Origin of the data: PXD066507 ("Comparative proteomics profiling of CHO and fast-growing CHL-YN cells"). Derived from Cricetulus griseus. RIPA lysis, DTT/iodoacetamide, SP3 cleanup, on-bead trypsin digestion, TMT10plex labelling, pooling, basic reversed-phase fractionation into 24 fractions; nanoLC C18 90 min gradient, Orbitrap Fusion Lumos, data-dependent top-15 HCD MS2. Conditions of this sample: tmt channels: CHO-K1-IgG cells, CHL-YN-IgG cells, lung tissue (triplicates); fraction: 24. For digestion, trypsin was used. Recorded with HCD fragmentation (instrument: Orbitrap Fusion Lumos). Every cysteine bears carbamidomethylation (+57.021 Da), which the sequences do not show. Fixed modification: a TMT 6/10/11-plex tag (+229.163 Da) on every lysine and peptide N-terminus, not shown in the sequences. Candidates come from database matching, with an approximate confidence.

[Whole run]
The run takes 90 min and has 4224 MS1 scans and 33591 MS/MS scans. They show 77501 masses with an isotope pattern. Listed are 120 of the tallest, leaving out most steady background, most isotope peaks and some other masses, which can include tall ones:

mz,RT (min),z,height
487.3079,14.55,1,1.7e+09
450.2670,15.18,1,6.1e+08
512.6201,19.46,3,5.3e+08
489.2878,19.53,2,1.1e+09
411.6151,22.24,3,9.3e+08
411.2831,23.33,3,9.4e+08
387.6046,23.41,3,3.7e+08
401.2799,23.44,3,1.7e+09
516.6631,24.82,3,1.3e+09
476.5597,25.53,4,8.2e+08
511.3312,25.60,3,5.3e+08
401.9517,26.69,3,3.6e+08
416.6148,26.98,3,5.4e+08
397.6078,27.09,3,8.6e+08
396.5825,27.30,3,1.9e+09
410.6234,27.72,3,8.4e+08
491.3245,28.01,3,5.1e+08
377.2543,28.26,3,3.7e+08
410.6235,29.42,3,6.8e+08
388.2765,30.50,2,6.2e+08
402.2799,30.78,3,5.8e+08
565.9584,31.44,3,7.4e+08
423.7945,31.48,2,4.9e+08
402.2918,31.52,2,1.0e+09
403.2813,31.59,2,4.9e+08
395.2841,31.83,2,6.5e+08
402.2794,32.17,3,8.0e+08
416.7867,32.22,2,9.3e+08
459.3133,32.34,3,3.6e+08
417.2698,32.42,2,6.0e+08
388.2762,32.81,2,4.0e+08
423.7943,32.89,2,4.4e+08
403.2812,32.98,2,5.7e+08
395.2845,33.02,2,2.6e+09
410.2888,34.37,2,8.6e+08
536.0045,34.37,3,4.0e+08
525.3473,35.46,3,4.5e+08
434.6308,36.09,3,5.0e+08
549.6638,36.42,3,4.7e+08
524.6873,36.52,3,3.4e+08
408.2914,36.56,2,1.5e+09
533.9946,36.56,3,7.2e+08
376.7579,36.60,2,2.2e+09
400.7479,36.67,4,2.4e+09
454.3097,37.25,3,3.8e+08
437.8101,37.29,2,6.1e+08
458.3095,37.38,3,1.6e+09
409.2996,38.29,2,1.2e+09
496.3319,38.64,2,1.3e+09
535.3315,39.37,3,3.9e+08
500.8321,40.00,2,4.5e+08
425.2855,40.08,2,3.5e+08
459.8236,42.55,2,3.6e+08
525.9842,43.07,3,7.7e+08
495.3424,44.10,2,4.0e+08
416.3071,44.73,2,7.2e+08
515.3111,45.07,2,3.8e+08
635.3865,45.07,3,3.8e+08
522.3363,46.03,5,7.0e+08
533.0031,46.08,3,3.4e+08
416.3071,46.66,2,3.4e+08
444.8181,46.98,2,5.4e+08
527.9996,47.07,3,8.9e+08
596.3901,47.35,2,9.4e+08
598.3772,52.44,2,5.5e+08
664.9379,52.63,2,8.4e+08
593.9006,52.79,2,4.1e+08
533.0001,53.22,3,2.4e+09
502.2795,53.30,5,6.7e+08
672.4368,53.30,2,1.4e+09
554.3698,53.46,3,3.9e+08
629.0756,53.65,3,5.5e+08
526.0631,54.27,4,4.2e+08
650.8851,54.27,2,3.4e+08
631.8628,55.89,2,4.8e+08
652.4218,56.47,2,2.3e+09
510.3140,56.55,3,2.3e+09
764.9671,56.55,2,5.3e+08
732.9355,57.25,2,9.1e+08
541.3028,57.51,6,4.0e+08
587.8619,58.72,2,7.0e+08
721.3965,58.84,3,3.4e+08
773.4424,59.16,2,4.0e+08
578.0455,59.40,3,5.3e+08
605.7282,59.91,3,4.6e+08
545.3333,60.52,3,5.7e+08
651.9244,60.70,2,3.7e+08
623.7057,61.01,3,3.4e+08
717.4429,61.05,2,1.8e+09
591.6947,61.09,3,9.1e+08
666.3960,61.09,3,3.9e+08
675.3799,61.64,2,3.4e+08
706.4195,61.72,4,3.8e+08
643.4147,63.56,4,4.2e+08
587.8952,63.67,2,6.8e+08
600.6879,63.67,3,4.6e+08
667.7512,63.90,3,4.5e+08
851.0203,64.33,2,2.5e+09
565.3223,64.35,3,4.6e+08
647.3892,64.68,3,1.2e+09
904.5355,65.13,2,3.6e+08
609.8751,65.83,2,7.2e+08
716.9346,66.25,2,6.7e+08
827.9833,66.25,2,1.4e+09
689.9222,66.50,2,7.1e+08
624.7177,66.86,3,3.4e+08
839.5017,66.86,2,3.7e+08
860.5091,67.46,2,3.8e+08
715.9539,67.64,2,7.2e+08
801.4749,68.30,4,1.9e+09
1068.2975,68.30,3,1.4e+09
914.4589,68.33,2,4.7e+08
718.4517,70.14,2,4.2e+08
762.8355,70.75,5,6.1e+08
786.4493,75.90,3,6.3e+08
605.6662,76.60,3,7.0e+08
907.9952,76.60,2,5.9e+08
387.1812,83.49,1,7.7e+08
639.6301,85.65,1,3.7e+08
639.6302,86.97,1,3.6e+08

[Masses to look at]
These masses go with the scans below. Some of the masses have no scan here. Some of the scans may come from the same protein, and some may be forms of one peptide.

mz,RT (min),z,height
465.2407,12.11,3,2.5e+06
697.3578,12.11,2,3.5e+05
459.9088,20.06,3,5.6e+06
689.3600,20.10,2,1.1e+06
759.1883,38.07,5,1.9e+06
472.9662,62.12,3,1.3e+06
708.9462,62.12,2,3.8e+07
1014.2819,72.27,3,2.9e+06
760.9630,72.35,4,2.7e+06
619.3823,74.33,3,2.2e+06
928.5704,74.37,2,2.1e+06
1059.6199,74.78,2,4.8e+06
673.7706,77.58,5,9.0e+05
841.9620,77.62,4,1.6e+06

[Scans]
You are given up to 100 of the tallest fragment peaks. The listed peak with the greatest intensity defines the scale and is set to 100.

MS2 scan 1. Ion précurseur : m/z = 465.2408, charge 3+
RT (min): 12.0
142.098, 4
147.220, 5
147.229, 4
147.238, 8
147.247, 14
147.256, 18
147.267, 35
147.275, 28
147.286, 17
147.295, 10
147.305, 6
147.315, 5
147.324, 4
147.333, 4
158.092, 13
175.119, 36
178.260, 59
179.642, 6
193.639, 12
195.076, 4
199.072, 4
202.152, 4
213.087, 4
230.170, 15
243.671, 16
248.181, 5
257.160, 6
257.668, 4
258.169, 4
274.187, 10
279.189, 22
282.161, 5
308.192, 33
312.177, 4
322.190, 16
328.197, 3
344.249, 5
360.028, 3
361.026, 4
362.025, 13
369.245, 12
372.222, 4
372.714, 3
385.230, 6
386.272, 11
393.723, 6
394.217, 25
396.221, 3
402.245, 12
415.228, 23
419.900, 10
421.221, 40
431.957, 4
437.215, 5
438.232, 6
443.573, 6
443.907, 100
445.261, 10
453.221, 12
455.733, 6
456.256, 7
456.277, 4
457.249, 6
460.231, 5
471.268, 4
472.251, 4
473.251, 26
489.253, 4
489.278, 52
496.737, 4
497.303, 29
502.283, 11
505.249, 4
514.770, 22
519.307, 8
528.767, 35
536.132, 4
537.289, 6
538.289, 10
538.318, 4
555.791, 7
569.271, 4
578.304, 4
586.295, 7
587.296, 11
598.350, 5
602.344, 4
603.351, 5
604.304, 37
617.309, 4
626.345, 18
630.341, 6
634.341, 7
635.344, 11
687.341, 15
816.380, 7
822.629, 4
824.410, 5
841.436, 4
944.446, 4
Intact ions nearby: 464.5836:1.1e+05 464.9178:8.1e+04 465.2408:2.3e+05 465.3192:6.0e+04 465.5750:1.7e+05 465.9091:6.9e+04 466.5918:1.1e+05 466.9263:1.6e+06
Peaks accounted for:
| m/z | ion |
|---|---|
| 175.119 | y(1) |
| 274.187 | y(2) |
| 402.245 | y(3) |
| 489.278 | y(4) |
| 604.304 | y(5) |
| 386.272 | b(1) |
| 193.639 | b(1) 2+ |
| 257.668 | b(2) 2+ |
| 322.190 | b(3) 2+ |
| 453.221 | b(5) 2+ |
| 496.737 | b(6) 2+ |
| 158.092 | y(1)-NH3 |
| 257.160 | y(2)-NH3 |
| 471.268 | y(4)-H2O |
| 472.251 | y(4)-NH3 |
| 586.295 | y(5)-H2O |
| 687.341 | y(6)-CH4SO |
| 816.380 | y(7)-CH4SO |
| 944.446 | y(8)-CH4SO |
| 497.303 | b(2)-NH3 |
| 626.345 | b(3)-NH3 |
| 841.436 | b(5)-CH4SO |
| 443.907 | parent-CH4SO 3+ |
| 230.170 | intact tag |
Proposed sequence: RQEM[Oxidation]DSQVR
How sure: firm
Alternative assignments: nothing close
Probable co-eluting peptide: GTGGQQPPQHR (3+), giving y(2) 312.177, b(3) 445.261, b(4) 502.283, y(4) 537.289, b(5) 630.341, y(5) 634.341

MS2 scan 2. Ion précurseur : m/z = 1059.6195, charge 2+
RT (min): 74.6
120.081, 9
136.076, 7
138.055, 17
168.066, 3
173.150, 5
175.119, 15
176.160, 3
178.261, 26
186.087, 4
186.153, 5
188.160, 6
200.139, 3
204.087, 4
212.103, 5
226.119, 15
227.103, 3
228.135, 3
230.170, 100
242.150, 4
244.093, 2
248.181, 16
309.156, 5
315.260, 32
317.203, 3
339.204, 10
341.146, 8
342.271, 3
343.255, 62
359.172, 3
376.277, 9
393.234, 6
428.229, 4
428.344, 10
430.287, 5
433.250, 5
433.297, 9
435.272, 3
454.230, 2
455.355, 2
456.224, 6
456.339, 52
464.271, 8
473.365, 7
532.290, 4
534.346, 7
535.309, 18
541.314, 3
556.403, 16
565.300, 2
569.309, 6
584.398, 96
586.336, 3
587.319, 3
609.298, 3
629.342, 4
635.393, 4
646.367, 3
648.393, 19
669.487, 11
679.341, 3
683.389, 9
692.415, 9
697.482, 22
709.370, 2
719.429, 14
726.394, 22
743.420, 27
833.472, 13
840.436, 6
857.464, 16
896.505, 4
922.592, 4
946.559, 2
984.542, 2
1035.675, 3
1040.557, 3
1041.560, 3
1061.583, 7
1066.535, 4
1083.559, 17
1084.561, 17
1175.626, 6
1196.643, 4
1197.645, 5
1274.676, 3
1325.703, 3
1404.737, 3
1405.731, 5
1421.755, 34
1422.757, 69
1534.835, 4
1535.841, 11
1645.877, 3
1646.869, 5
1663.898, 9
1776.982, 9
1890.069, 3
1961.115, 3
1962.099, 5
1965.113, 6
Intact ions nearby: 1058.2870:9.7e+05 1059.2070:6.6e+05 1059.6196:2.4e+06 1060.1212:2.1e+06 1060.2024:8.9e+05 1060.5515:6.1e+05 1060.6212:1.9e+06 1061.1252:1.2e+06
Peaks accounted for:
| m/z | ion |
|---|---|
| 175.119 | y(1) |
| 435.272 | y(3) |
| 646.367 | y(5) |
| 743.420 | y(6) |
| 857.464 | y(7) |
| 1083.559 | y(9) |
| 1196.643 | y(10) |
| 1421.755 | y(12) |
| 1534.835 | y(13) |
| 343.255 | b(1) |
| 456.339 | b(2) |
| 584.398 | b(3) |
| 697.482 | b(4) |
| 922.592 | b(6) |
| 1035.675 | b(7) |
| 532.290 | y(4)-NH3 |
| 629.342 | y(5)-NH3 |
| 726.394 | y(6)-NH3 |
| 840.436 | y(7)-NH3 |
| 1066.535 | y(9)-NH3 |
| 1404.737 | y(12)-NH3 |
| 1645.877 | y(14)-NH3 |
| 315.260 | a(1) |
| 428.344 | a(2) |
| 556.403 | a(3) |
| 669.487 | a(4) |
| 212.103 | internal NP |
| 226.119 | internal PQ |
| 227.103 | internal PE |
| 242.150 | internal IQ |
| 244.093 | internal EN |
| 309.156 | internal NPP |
| 339.204 | internal QIP |
| 341.146 | internal PEN |
| 359.172 | internal PNF |
| 454.230 | internal LPEN |
| 456.224 | internal PPNF |
| 565.300 | internal PQLPE |
| 569.309 | internal PPNFL |
| 679.341 | internal PQLPEN |
| 120.081 | imm F |
| 230.170 | intact tag |
| 1084.561 | y(9) iso1 |
| 1197.645 | y(10) iso1 |
| 1405.731 | y(12)-NH3 iso1 |
| 1646.869 | y(14)-NH3 iso1 |
Proposed sequence: LIQIPQLPENPPNFLR
How sure: firm
Alternative assignments: nothing close

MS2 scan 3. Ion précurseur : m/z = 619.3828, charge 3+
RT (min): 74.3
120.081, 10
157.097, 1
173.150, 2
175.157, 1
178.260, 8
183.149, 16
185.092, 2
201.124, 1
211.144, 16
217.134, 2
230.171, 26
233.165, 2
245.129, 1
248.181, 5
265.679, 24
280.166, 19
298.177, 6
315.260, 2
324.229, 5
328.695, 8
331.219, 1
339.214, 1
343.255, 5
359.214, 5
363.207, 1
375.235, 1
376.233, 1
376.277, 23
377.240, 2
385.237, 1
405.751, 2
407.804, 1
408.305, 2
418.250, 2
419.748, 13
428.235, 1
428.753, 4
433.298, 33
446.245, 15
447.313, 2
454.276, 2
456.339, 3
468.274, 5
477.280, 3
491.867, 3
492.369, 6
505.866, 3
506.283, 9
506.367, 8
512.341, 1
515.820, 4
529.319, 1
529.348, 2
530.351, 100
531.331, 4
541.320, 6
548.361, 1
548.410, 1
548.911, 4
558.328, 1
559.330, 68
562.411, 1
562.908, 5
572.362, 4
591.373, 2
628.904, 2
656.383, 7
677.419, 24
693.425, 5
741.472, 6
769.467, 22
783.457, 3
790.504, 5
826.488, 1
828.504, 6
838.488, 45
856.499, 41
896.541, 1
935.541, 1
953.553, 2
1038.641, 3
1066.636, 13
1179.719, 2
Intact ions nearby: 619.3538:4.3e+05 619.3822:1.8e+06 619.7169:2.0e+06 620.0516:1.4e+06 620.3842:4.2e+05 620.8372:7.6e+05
Peaks accounted for:
| m/z | ion |
|---|---|
| 376.277 | y(1) |
| 433.298 | y(2) |
| 530.351 | y(3) |
| 265.679 | y(3) 2+ |
| 677.419 | y(4) |
| 339.214 | y(4) 2+ |
| 790.504 | y(5) |
| 359.214 | b(1) |
| 446.245 | b(2) |
| 559.330 | b(3) |
| 656.383 | b(4) |
| 769.467 | b(5) |
| 856.499 | b(6) |
| 953.553 | b(7) |
| 1066.636 | b(8) |
| 1179.719 | b(9) |
| 512.341 | y(3)-H2O |
| 428.235 | b(2)-H2O |
| 541.320 | b(3)-H2O |
| 838.488 | b(6)-H2O |
| 935.541 | b(7)-H2O |
| 331.219 | a(1) |
| 418.250 | a(2) |
| 531.331 | a(3) |
| 741.472 | a(5) |
| 828.504 | a(6) |
| 1038.641 | a(8) |
| 157.097 | internal SP-CO |
| 183.149 | internal LP-CO |
| 185.092 | internal SP |
| 201.124 | internal SL |
| 211.144 | internal LP |
| 217.134 | internal FP-CO |
| 245.129 | internal FP |
| 280.166 | internal SLP-H2O |
| 298.177 | internal SLP |
| 324.229 | internal LPL |
| 120.081 | imm F |
| 230.171 | intact tag |
Proposed sequence: ESLPLSPLLFPGK
How sure: firm
Alternative assignments: nothing close

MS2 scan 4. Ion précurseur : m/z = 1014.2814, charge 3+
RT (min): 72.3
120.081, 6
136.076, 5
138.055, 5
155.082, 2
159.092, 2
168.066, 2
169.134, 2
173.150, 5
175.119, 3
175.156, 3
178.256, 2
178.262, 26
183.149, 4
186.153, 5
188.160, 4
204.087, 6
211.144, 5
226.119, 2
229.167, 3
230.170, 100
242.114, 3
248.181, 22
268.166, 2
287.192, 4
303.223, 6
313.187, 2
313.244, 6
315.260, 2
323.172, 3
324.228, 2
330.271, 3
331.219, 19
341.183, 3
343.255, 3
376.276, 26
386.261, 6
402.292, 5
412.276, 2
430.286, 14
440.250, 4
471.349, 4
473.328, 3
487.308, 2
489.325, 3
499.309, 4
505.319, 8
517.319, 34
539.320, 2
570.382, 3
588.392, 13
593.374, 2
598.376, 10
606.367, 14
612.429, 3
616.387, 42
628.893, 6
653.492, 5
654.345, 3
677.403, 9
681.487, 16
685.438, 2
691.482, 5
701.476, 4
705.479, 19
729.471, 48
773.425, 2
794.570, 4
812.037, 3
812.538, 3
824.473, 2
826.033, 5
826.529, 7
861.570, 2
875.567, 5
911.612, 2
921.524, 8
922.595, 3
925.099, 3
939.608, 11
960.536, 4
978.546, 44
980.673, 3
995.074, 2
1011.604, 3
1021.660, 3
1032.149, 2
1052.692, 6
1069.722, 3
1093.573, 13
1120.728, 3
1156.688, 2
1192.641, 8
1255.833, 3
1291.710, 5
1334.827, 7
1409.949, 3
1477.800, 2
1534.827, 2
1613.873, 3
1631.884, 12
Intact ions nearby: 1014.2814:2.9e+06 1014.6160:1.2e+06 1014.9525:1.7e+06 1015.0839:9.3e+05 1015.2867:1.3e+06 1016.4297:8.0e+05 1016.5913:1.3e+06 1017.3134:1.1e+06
Peaks accounted for:
| m/z | ion |
|---|---|
| 376.276 | y(1) |
| 505.319 | y(2) |
| 606.367 | y(3) |
| 677.403 | y(4) |
| 824.473 | y(5) |
| 921.524 | y(6) |
| 978.546 | y(7) |
| 1093.573 | y(8) |
| 1192.641 | y(9) |
| 1291.710 | y(10) |
| 1477.800 | y(12) |
| 1534.827 | y(13) |
| 1631.884 | y(14) |
| 995.074 | y(15) 2+ |
| 1156.688 | y(18) 2+ |
| 331.219 | b(1) |
| 430.286 | b(2) |
| 517.319 | b(3) |
| 616.387 | b(4) |
| 729.471 | b(5) |
| 826.529 | b(6) |
| 939.608 | b(7) |
| 1052.692 | b(8) |
| 1409.949 | b(9) |
| 705.479 | b(9) 2+ |
| 826.033 | b(12) 2+ |
| 875.567 | b(13) 2+ |
| 925.099 | b(14) 2+ |
| 1032.149 | b(16) 2+ |
| 487.308 | y(2)-H2O |
| 960.536 | y(7)-H2O |
| 1613.873 | y(14)-H2O |
| 412.276 | b(2)-H2O |
| 499.309 | b(3)-H2O |
| 598.376 | b(4)-H2O |
| 303.223 | a(1) |
| 402.292 | a(2) |
| 489.325 | a(3) |
| 588.392 | a(4) |
| 701.476 | a(5) |
| 911.612 | a(7) |
| 155.082 | internal PG |
| 183.149 | internal LP-CO |
| 211.144 | internal LP |
| 242.114 | internal PGS |
| 324.228 | internal LPI |
| 341.183 | internal PGSV |
| 440.250 | internal PGSVV |
| 471.349 | internal LK |
| 539.320 | internal PGSVVV |
| 681.487 | internal PILK |
| 120.081 | imm F |
| 230.170 | intact tag |
Proposed sequence: TVSVLPILKPGSVVVDGPFATEK
How sure: firm
Alternative assignments: nothing close

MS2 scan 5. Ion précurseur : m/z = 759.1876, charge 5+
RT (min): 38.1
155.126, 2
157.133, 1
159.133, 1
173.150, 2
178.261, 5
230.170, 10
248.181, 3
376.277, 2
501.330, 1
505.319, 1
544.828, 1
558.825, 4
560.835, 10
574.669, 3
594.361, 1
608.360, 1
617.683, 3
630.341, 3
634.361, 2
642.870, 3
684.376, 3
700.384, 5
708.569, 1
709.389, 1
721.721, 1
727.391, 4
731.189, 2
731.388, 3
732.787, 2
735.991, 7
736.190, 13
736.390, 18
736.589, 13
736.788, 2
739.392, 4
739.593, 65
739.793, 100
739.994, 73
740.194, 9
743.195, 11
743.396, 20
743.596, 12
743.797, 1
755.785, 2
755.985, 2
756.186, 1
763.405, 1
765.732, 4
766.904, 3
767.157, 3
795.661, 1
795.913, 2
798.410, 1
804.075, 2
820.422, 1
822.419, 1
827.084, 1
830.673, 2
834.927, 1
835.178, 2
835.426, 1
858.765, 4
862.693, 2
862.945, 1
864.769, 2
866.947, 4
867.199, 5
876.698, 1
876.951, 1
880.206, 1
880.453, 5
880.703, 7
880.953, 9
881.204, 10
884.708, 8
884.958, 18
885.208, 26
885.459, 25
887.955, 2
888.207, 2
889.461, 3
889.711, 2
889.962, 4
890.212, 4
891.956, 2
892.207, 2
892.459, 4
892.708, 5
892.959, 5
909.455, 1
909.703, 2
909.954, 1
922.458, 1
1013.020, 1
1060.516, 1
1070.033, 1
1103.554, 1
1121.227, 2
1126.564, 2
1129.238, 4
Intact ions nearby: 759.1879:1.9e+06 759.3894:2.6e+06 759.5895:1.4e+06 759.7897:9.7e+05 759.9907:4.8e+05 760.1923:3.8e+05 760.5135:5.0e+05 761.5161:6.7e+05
Peaks accounted for: none made
Proposed sequence: none found

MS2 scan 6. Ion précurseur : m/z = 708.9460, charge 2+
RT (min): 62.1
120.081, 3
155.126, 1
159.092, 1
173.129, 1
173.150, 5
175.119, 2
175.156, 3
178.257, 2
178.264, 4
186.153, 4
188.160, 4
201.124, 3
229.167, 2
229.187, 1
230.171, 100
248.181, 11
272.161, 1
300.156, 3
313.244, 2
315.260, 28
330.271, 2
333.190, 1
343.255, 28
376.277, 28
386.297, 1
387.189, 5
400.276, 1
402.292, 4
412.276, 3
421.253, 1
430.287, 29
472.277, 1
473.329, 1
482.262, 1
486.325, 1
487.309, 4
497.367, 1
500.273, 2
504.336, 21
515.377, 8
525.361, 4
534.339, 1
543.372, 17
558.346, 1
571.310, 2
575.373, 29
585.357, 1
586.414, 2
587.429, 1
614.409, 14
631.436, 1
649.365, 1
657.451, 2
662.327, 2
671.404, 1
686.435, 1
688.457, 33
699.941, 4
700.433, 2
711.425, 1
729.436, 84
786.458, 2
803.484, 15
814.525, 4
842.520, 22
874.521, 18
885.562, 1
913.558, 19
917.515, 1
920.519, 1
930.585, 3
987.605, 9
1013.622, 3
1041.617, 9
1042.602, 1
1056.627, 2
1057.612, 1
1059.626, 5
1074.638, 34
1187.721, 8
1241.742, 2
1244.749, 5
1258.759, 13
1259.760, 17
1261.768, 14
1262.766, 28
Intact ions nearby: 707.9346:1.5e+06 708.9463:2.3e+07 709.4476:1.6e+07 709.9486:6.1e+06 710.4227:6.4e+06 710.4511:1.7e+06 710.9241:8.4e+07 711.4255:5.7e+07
Peaks accounted for:
| m/z | ion |
|---|---|
| 376.277 | y(1) |
| 504.336 | y(2) |
| 575.373 | y(3) |
| 688.457 | y(4) |
| 803.484 | y(5) |
| 874.521 | y(6) |
| 987.605 | y(7) |
| 1074.638 | y(8) |
| 343.255 | b(1) |
| 430.287 | b(2) |
| 543.372 | b(3) |
| 614.409 | b(4) |
| 729.436 | b(5) |
| 842.520 | b(6) |
| 913.558 | b(7) |
| 1041.617 | b(8) |
| 486.325 | y(2)-H2O |
| 487.309 | y(2)-NH3 |
| 558.346 | y(3)-NH3 |
| 786.458 | y(5)-NH3 |
| 1056.627 | y(8)-H2O |
| 1057.612 | y(8)-NH3 |
| 412.276 | b(2)-H2O |
| 525.361 | b(3)-H2O |
| 711.425 | b(5)-H2O |
| 315.260 | a(1) |
| 402.292 | a(2) |
| 515.377 | a(3) |
| 586.414 | a(4) |
| 814.525 | a(6) |
| 885.562 | a(7) |
| 1013.622 | a(8) |
| 699.941 | parent-H2O 2+ |
| 700.433 | parent-NH3 2+ |
| 173.129 | internal SL-CO |
| 201.124 | internal SL |
| 272.161 | internal SLA |
| 300.156 | internal LAD |
| 387.189 | internal SLAD |
| 230.171 | intact tag |
Proposed sequence: ISLADIAQK
How sure: firm
Alternative assignments: nothing close

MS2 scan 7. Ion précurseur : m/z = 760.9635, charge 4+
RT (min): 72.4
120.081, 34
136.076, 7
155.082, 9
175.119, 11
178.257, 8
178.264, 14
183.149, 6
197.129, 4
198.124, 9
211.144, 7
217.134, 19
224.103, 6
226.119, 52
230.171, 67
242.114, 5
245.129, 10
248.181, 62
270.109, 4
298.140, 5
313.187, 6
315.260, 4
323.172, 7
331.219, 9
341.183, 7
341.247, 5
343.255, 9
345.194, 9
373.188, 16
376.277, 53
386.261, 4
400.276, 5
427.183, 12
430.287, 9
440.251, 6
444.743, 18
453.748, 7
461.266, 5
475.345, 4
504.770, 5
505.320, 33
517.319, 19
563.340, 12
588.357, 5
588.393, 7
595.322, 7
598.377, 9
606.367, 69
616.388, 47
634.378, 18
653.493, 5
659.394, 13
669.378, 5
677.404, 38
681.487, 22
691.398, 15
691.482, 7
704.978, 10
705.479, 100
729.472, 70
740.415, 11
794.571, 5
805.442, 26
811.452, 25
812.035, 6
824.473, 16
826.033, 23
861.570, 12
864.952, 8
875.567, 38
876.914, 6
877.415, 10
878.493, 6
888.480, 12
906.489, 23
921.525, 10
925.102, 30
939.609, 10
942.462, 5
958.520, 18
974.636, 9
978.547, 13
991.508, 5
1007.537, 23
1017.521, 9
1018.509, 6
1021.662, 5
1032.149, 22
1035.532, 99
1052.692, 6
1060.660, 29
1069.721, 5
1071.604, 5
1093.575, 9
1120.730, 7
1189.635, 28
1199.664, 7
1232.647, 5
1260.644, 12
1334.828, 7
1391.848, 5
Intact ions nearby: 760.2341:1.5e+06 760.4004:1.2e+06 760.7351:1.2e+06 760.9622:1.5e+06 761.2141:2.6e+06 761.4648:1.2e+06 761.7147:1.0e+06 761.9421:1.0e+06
The same neutral mass as scan 4, at another charge and at about the same time. Recurring here: scan 4's y(1), y(2), y(3), y(4), y(5), y(6), y(7) and y(8).
Peaks accounted for:
| m/z | ion |
|---|---|
| 376.277 | y(1) |
| 505.320 | y(2) |
| 606.367 | y(3) |
| 677.404 | y(4) |
| 824.473 | y(5) |
| 921.525 | y(6) |
| 461.266 | y(6) 2+ |
| 978.547 | y(7) |
| 1093.575 | y(8) |
| 331.219 | b(1) |
| 430.287 | b(2) |
| 517.319 | b(3) |
| 616.388 | b(4) |
| 729.472 | b(5) |
| 939.609 | b(7) |
| 1052.692 | b(8) |
| 705.479 | b(9) 2+ |
| 826.033 | b(12) 2+ |
| 875.567 | b(13) 2+ |
| 925.102 | b(14) 2+ |
| 974.636 | b(15) 2+ |
| 1032.149 | b(16) 2+ |
| 1060.660 | b(17) 2+ |
| 588.357 | y(3)-H2O |
| 659.394 | y(4)-H2O |
| 598.377 | b(4)-H2O |
| 588.393 | a(4) |
| 155.082 | internal PG |
| 183.149 | internal LP-CO |
| 211.144 | internal LP |
| 217.134 | internal PF-CO |
| 224.103 | internal PGS-H2O |
| 242.114 | internal PGS |
| 245.129 | internal PF |
| 270.109 | internal DGP |
| 341.183 | internal PGSV |
| 373.188 | internal GPFA |
| 440.251 | internal PGSVV |
| 681.487 | internal PILK |
| 120.081 | imm F |
| 230.171 | intact tag |
Proposed sequence: TVSVLPILKPGSVVVDGPFATEK
How sure: firm
Alternative assignments: nothing close

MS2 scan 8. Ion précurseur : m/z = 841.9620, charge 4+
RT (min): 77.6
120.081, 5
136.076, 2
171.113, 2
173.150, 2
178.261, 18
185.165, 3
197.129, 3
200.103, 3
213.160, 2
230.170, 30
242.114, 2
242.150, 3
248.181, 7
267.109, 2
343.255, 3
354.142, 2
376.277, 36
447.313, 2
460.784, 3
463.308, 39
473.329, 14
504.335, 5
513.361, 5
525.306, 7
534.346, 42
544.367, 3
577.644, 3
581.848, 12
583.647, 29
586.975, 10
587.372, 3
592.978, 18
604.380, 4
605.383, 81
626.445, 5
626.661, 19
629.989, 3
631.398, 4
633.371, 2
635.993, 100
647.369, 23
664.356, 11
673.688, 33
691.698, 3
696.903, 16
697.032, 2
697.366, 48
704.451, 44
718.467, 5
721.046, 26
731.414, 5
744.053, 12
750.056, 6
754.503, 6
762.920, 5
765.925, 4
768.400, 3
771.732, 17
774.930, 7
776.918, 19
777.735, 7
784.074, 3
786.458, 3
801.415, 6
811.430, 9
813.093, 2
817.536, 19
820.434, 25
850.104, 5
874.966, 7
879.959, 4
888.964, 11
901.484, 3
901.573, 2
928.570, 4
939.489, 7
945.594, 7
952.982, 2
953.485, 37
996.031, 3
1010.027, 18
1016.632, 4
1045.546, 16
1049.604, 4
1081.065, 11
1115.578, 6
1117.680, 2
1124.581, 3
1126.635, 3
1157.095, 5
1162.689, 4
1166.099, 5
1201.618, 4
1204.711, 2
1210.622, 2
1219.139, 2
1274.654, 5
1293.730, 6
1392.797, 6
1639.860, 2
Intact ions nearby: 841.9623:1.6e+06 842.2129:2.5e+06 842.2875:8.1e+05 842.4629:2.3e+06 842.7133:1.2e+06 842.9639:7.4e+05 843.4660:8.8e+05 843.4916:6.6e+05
Peaks accounted for:
| m/z | ion |
|---|---|
| 376.277 | y(1) |
| 463.308 | y(2) |
| 534.346 | y(3) |
| 605.383 | y(4) |
| 704.451 | y(5) |
| 817.536 | y(6) |
| 945.594 | y(7) |
| 1016.632 | y(8) |
| 1117.680 | y(9) |
| 1204.711 | y(10) |
| 460.784 | b(4) 2+ |
| 1049.604 | b(5) |
| 525.306 | b(5) 2+ |
| 1162.689 | b(6) |
| 581.848 | b(6) 2+ |
| 1293.730 | b(7) |
| 647.369 | b(7) 2+ |
| 1392.797 | b(8) |
| 696.903 | b(8) 2+ |
| 776.918 | b(9) 2+ |
| 1639.860 | b(10) |
| 820.434 | b(10) 2+ |
| 888.964 | b(11) 2+ |
| 592.978 | b(11) 3+ |
| 953.485 | b(12) 2+ |
| 635.993 | b(12) 3+ |
| 1010.027 | b(13) 2+ |
| 673.688 | b(13) 3+ |
| 1045.546 | b(14) 2+ |
| 697.366 | b(14) 3+ |
| 1081.065 | b(15) 2+ |
| 721.046 | b(15) 3+ |
| 1124.581 | b(16) 2+ |
| 750.056 | b(16) 3+ |
| 1210.622 | b(18) 2+ |
| 1274.654 | b(19) 2+ |
| 850.104 | b(19) 3+ |
| 587.372 | y(4)-H2O |
| 928.570 | y(7)-NH3 |
| 626.445 | b(2)-H2O |
| 768.400 | b(9)-NH3 2+ |
| 811.430 | b(10)-H2O 2+ |
| 879.959 | b(11)-H2O 2+ |
| 1115.578 | b(16)-H2O 2+ |
| 1166.099 | b(17)-H2O 2+ |
| 1201.618 | b(18)-H2O 2+ |
| 171.113 | internal VA |
| 185.165 | internal LV-CO |
| 200.103 | internal AQ |
| 213.160 | internal LV |
| 242.150 | internal QL |
| 267.109 | internal HE |
| 354.142 | internal SHE |
| 120.081 | imm F |
| 230.170 | intact tag |
Proposed sequence: GKFEELMVCSHEIAASTAQLVAASK
How sure: firm
Alternative assignments: nothing close

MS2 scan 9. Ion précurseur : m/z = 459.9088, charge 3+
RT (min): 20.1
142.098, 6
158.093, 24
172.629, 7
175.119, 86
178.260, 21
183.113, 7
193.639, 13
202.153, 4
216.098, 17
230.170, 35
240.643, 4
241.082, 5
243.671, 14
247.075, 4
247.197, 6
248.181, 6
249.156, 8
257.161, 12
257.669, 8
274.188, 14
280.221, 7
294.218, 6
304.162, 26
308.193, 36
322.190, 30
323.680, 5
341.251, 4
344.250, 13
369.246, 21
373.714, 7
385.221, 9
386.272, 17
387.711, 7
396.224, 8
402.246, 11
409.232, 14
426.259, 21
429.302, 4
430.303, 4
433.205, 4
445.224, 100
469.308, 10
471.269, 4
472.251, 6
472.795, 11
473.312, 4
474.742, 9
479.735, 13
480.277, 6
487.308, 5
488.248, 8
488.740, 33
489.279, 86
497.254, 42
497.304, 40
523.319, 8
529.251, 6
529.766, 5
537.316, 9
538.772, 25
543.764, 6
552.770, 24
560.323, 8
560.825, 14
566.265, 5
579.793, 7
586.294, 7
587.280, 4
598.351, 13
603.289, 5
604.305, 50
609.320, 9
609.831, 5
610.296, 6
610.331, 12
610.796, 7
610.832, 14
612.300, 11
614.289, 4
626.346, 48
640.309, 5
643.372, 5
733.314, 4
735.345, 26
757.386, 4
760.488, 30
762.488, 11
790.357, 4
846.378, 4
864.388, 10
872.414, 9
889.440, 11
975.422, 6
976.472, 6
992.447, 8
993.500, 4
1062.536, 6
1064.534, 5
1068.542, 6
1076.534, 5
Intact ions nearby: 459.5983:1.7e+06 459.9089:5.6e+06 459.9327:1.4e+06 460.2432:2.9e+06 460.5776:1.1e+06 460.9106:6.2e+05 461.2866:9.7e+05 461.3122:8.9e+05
Against scan 1, this peptide measures about 16.00 Da lighter. Shared peaks include scan 1's b(1) 2+, b(2) 2+, b(3) 2+, y(1), y(2), y(3), y(4) and y(5). Shifted by that mass, divided by the ion's charge: that scan's b(5) 2+ to 445.224, b(6) 2+ to 488.740.
Peaks accounted for:
| m/z | ion |
|---|---|
| 175.119 | y(1) |
| 274.188 | y(2) |
| 402.246 | y(3) |
| 489.279 | y(4) |
| 604.305 | y(5) |
| 735.345 | y(6) |
| 864.388 | y(7) |
| 992.447 | y(8) |
| 386.272 | b(1) |
| 193.639 | b(1) 2+ |
| 257.669 | b(2) 2+ |
| 643.372 | b(3) |
| 322.190 | b(3) 2+ |
| 387.711 | b(4) 2+ |
| 889.440 | b(5) |
| 445.224 | b(5) 2+ |
| 976.472 | b(6) |
| 488.740 | b(6) 2+ |
| 552.770 | b(7) 2+ |
| 158.093 | y(1)-NH3 |
| 257.161 | y(2)-NH3 |
| 385.221 | y(3)-NH3 |
| 471.269 | y(4)-H2O |
| 472.251 | y(4)-NH3 |
| 586.294 | y(5)-H2O |
| 587.280 | y(5)-NH3 |
| 846.378 | y(7)-H2O |
| 975.422 | y(8)-NH3 |
| 497.304 | b(2)-NH3 |
| 249.156 | b(2)-NH3 2+ |
| 626.346 | b(3)-NH3 |
| 757.386 | b(4)-NH3 |
| 872.414 | b(5)-NH3 |
| 479.735 | b(6)-H2O 2+ |
| 543.764 | b(7)-H2O 2+ |
| 216.098 | internal SQ |
| 247.075 | internal MD |
| 230.170 | intact tag |
Proposed sequence: RQEMDSQVR
How sure: firm
Alternative assignments: nothing close

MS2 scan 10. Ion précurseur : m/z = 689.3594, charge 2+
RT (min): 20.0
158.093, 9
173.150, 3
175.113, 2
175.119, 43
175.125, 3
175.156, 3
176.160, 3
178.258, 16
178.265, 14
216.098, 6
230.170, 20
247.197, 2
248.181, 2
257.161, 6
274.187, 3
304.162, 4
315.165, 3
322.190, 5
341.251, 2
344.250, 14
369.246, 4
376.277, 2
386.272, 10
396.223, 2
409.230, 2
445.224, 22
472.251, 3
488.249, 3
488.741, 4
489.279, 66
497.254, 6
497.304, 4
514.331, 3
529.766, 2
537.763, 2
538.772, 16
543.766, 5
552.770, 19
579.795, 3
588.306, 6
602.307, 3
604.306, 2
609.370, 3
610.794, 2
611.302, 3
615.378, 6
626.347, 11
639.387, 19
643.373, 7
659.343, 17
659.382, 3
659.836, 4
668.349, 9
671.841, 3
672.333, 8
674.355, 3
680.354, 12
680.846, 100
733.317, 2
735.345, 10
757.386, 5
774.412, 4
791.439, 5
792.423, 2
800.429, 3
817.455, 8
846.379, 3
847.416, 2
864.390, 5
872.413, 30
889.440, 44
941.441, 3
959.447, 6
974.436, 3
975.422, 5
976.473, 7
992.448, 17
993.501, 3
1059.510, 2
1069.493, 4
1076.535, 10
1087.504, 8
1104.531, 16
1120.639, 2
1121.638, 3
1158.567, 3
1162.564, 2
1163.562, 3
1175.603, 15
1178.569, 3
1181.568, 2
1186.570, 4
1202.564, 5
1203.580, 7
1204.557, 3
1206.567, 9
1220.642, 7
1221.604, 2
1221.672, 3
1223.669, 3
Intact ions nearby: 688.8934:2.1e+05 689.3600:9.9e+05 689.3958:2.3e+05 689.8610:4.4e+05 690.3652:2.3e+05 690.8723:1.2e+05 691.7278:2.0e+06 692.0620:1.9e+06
Same neutral mass as scan 9, in a different charge state and at about the same time. Shared peaks include scan 9's b(7) 2+, y(1), y(2), y(4), y(5), y(6), y(7) and y(8).
Peaks accounted for:
| m/z | ion |
|---|---|
| 175.119 | y(1) |
| 274.187 | y(2) |
| 489.279 | y(4) |
| 604.306 | y(5) |
| 735.345 | y(6) |
| 864.390 | y(7) |
| 992.448 | y(8) |
| 386.272 | b(1) |
| 514.331 | b(2) |
| 643.373 | b(3) |
| 774.412 | b(4) |
| 889.440 | b(5) |
| 445.224 | b(5) 2+ |
| 976.473 | b(6) |
| 488.741 | b(6) 2+ |
| 1104.531 | b(7) |
| 552.770 | b(7) 2+ |
| 602.307 | b(8) 2+ |
| 158.093 | y(1)-NH3 |
| 257.161 | y(2)-NH3 |
| 472.251 | y(4)-NH3 |
| 846.379 | y(7)-H2O |
| 974.436 | y(8)-H2O |
| 975.422 | y(8)-NH3 |
| 497.304 | b(2)-NH3 |
| 626.347 | b(3)-NH3 |
| 757.386 | b(4)-NH3 |
| 872.413 | b(5)-NH3 |
| 959.447 | b(6)-NH3 |
| 1087.504 | b(7)-NH3 |
| 543.766 | b(7)-H2O 2+ |
| 1186.570 | b(8)-NH3 |
| 615.378 | a(3) |
| 1076.535 | a(7) |
| 680.354 | parent-H2O 2+ |
| 680.846 | parent-NH3 2+ |
| 216.098 | internal SQ |
| 315.165 | internal SQV |
| 230.170 | intact tag |
Proposed sequence: RQEMDSQVR
How sure: firm
Alternative assignments: nothing close

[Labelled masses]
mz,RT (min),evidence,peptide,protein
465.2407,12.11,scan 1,RQEM[Oxidation]DSQVR,Huntingtin-interacting protein 1 (G3HA18)
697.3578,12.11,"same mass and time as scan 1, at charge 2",RQEM[Oxidation]DSQVR,Huntingtin-interacting protein 1 (G3HA18)
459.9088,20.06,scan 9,RQEMDSQVR,Huntingtin-interacting protein 1 (G3HA18)
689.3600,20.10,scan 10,RQEMDSQVR,Huntingtin-interacting protein 1 (G3HA18)
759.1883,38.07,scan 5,unlabelled,-
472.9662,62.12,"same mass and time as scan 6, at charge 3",ISLADIAQK,26S proteasome non-ATPase regulatory subunit 3 (A0A9J7G9V4)
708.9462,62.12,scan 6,ISLADIAQK,26S proteasome non-ATPase regulatory subunit 3 (A0A9J7G9V4)
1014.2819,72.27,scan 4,TVSVLPILKPGSVVVDGPFATEK,Nhlrc2
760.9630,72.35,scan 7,TVSVLPILKPGSVVVDGPFATEK,Nhlrc2
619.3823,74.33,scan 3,ESLPLSPLLFPGK,Nhlrc2
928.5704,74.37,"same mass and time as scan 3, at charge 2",ESLPLSPLLFPGK,Nhlrc2
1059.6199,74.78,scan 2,LIQIPQLPENPPNFLR,Huntingtin-interacting protein 1 (G3HA18)
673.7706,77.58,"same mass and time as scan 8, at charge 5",GKFEELMVCSHEIAASTAQLVAASK,Huntingtin-interacting protein 1 (G3HA18)
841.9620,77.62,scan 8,GKFEELMVCSHEIAASTAQLVAASK,Huntingtin-interacting protein 1 (G3HA18)

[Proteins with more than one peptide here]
- Scans 1, 2, 8, 9 and 10: 3 peptides of Huntingtin-interacting protein 1 (I79_007259, G3HA18). These scans cover residues 329-344, 949-973 and 1029-1037 of its 2050 residues.
- Scans 3, 4 and 7: 2 peptides of NHL repeat-containing protein 2 (Nhlrc2, A0A8C2QI68). These scans cover residues 216-228 and 564-586 of its 725 residues.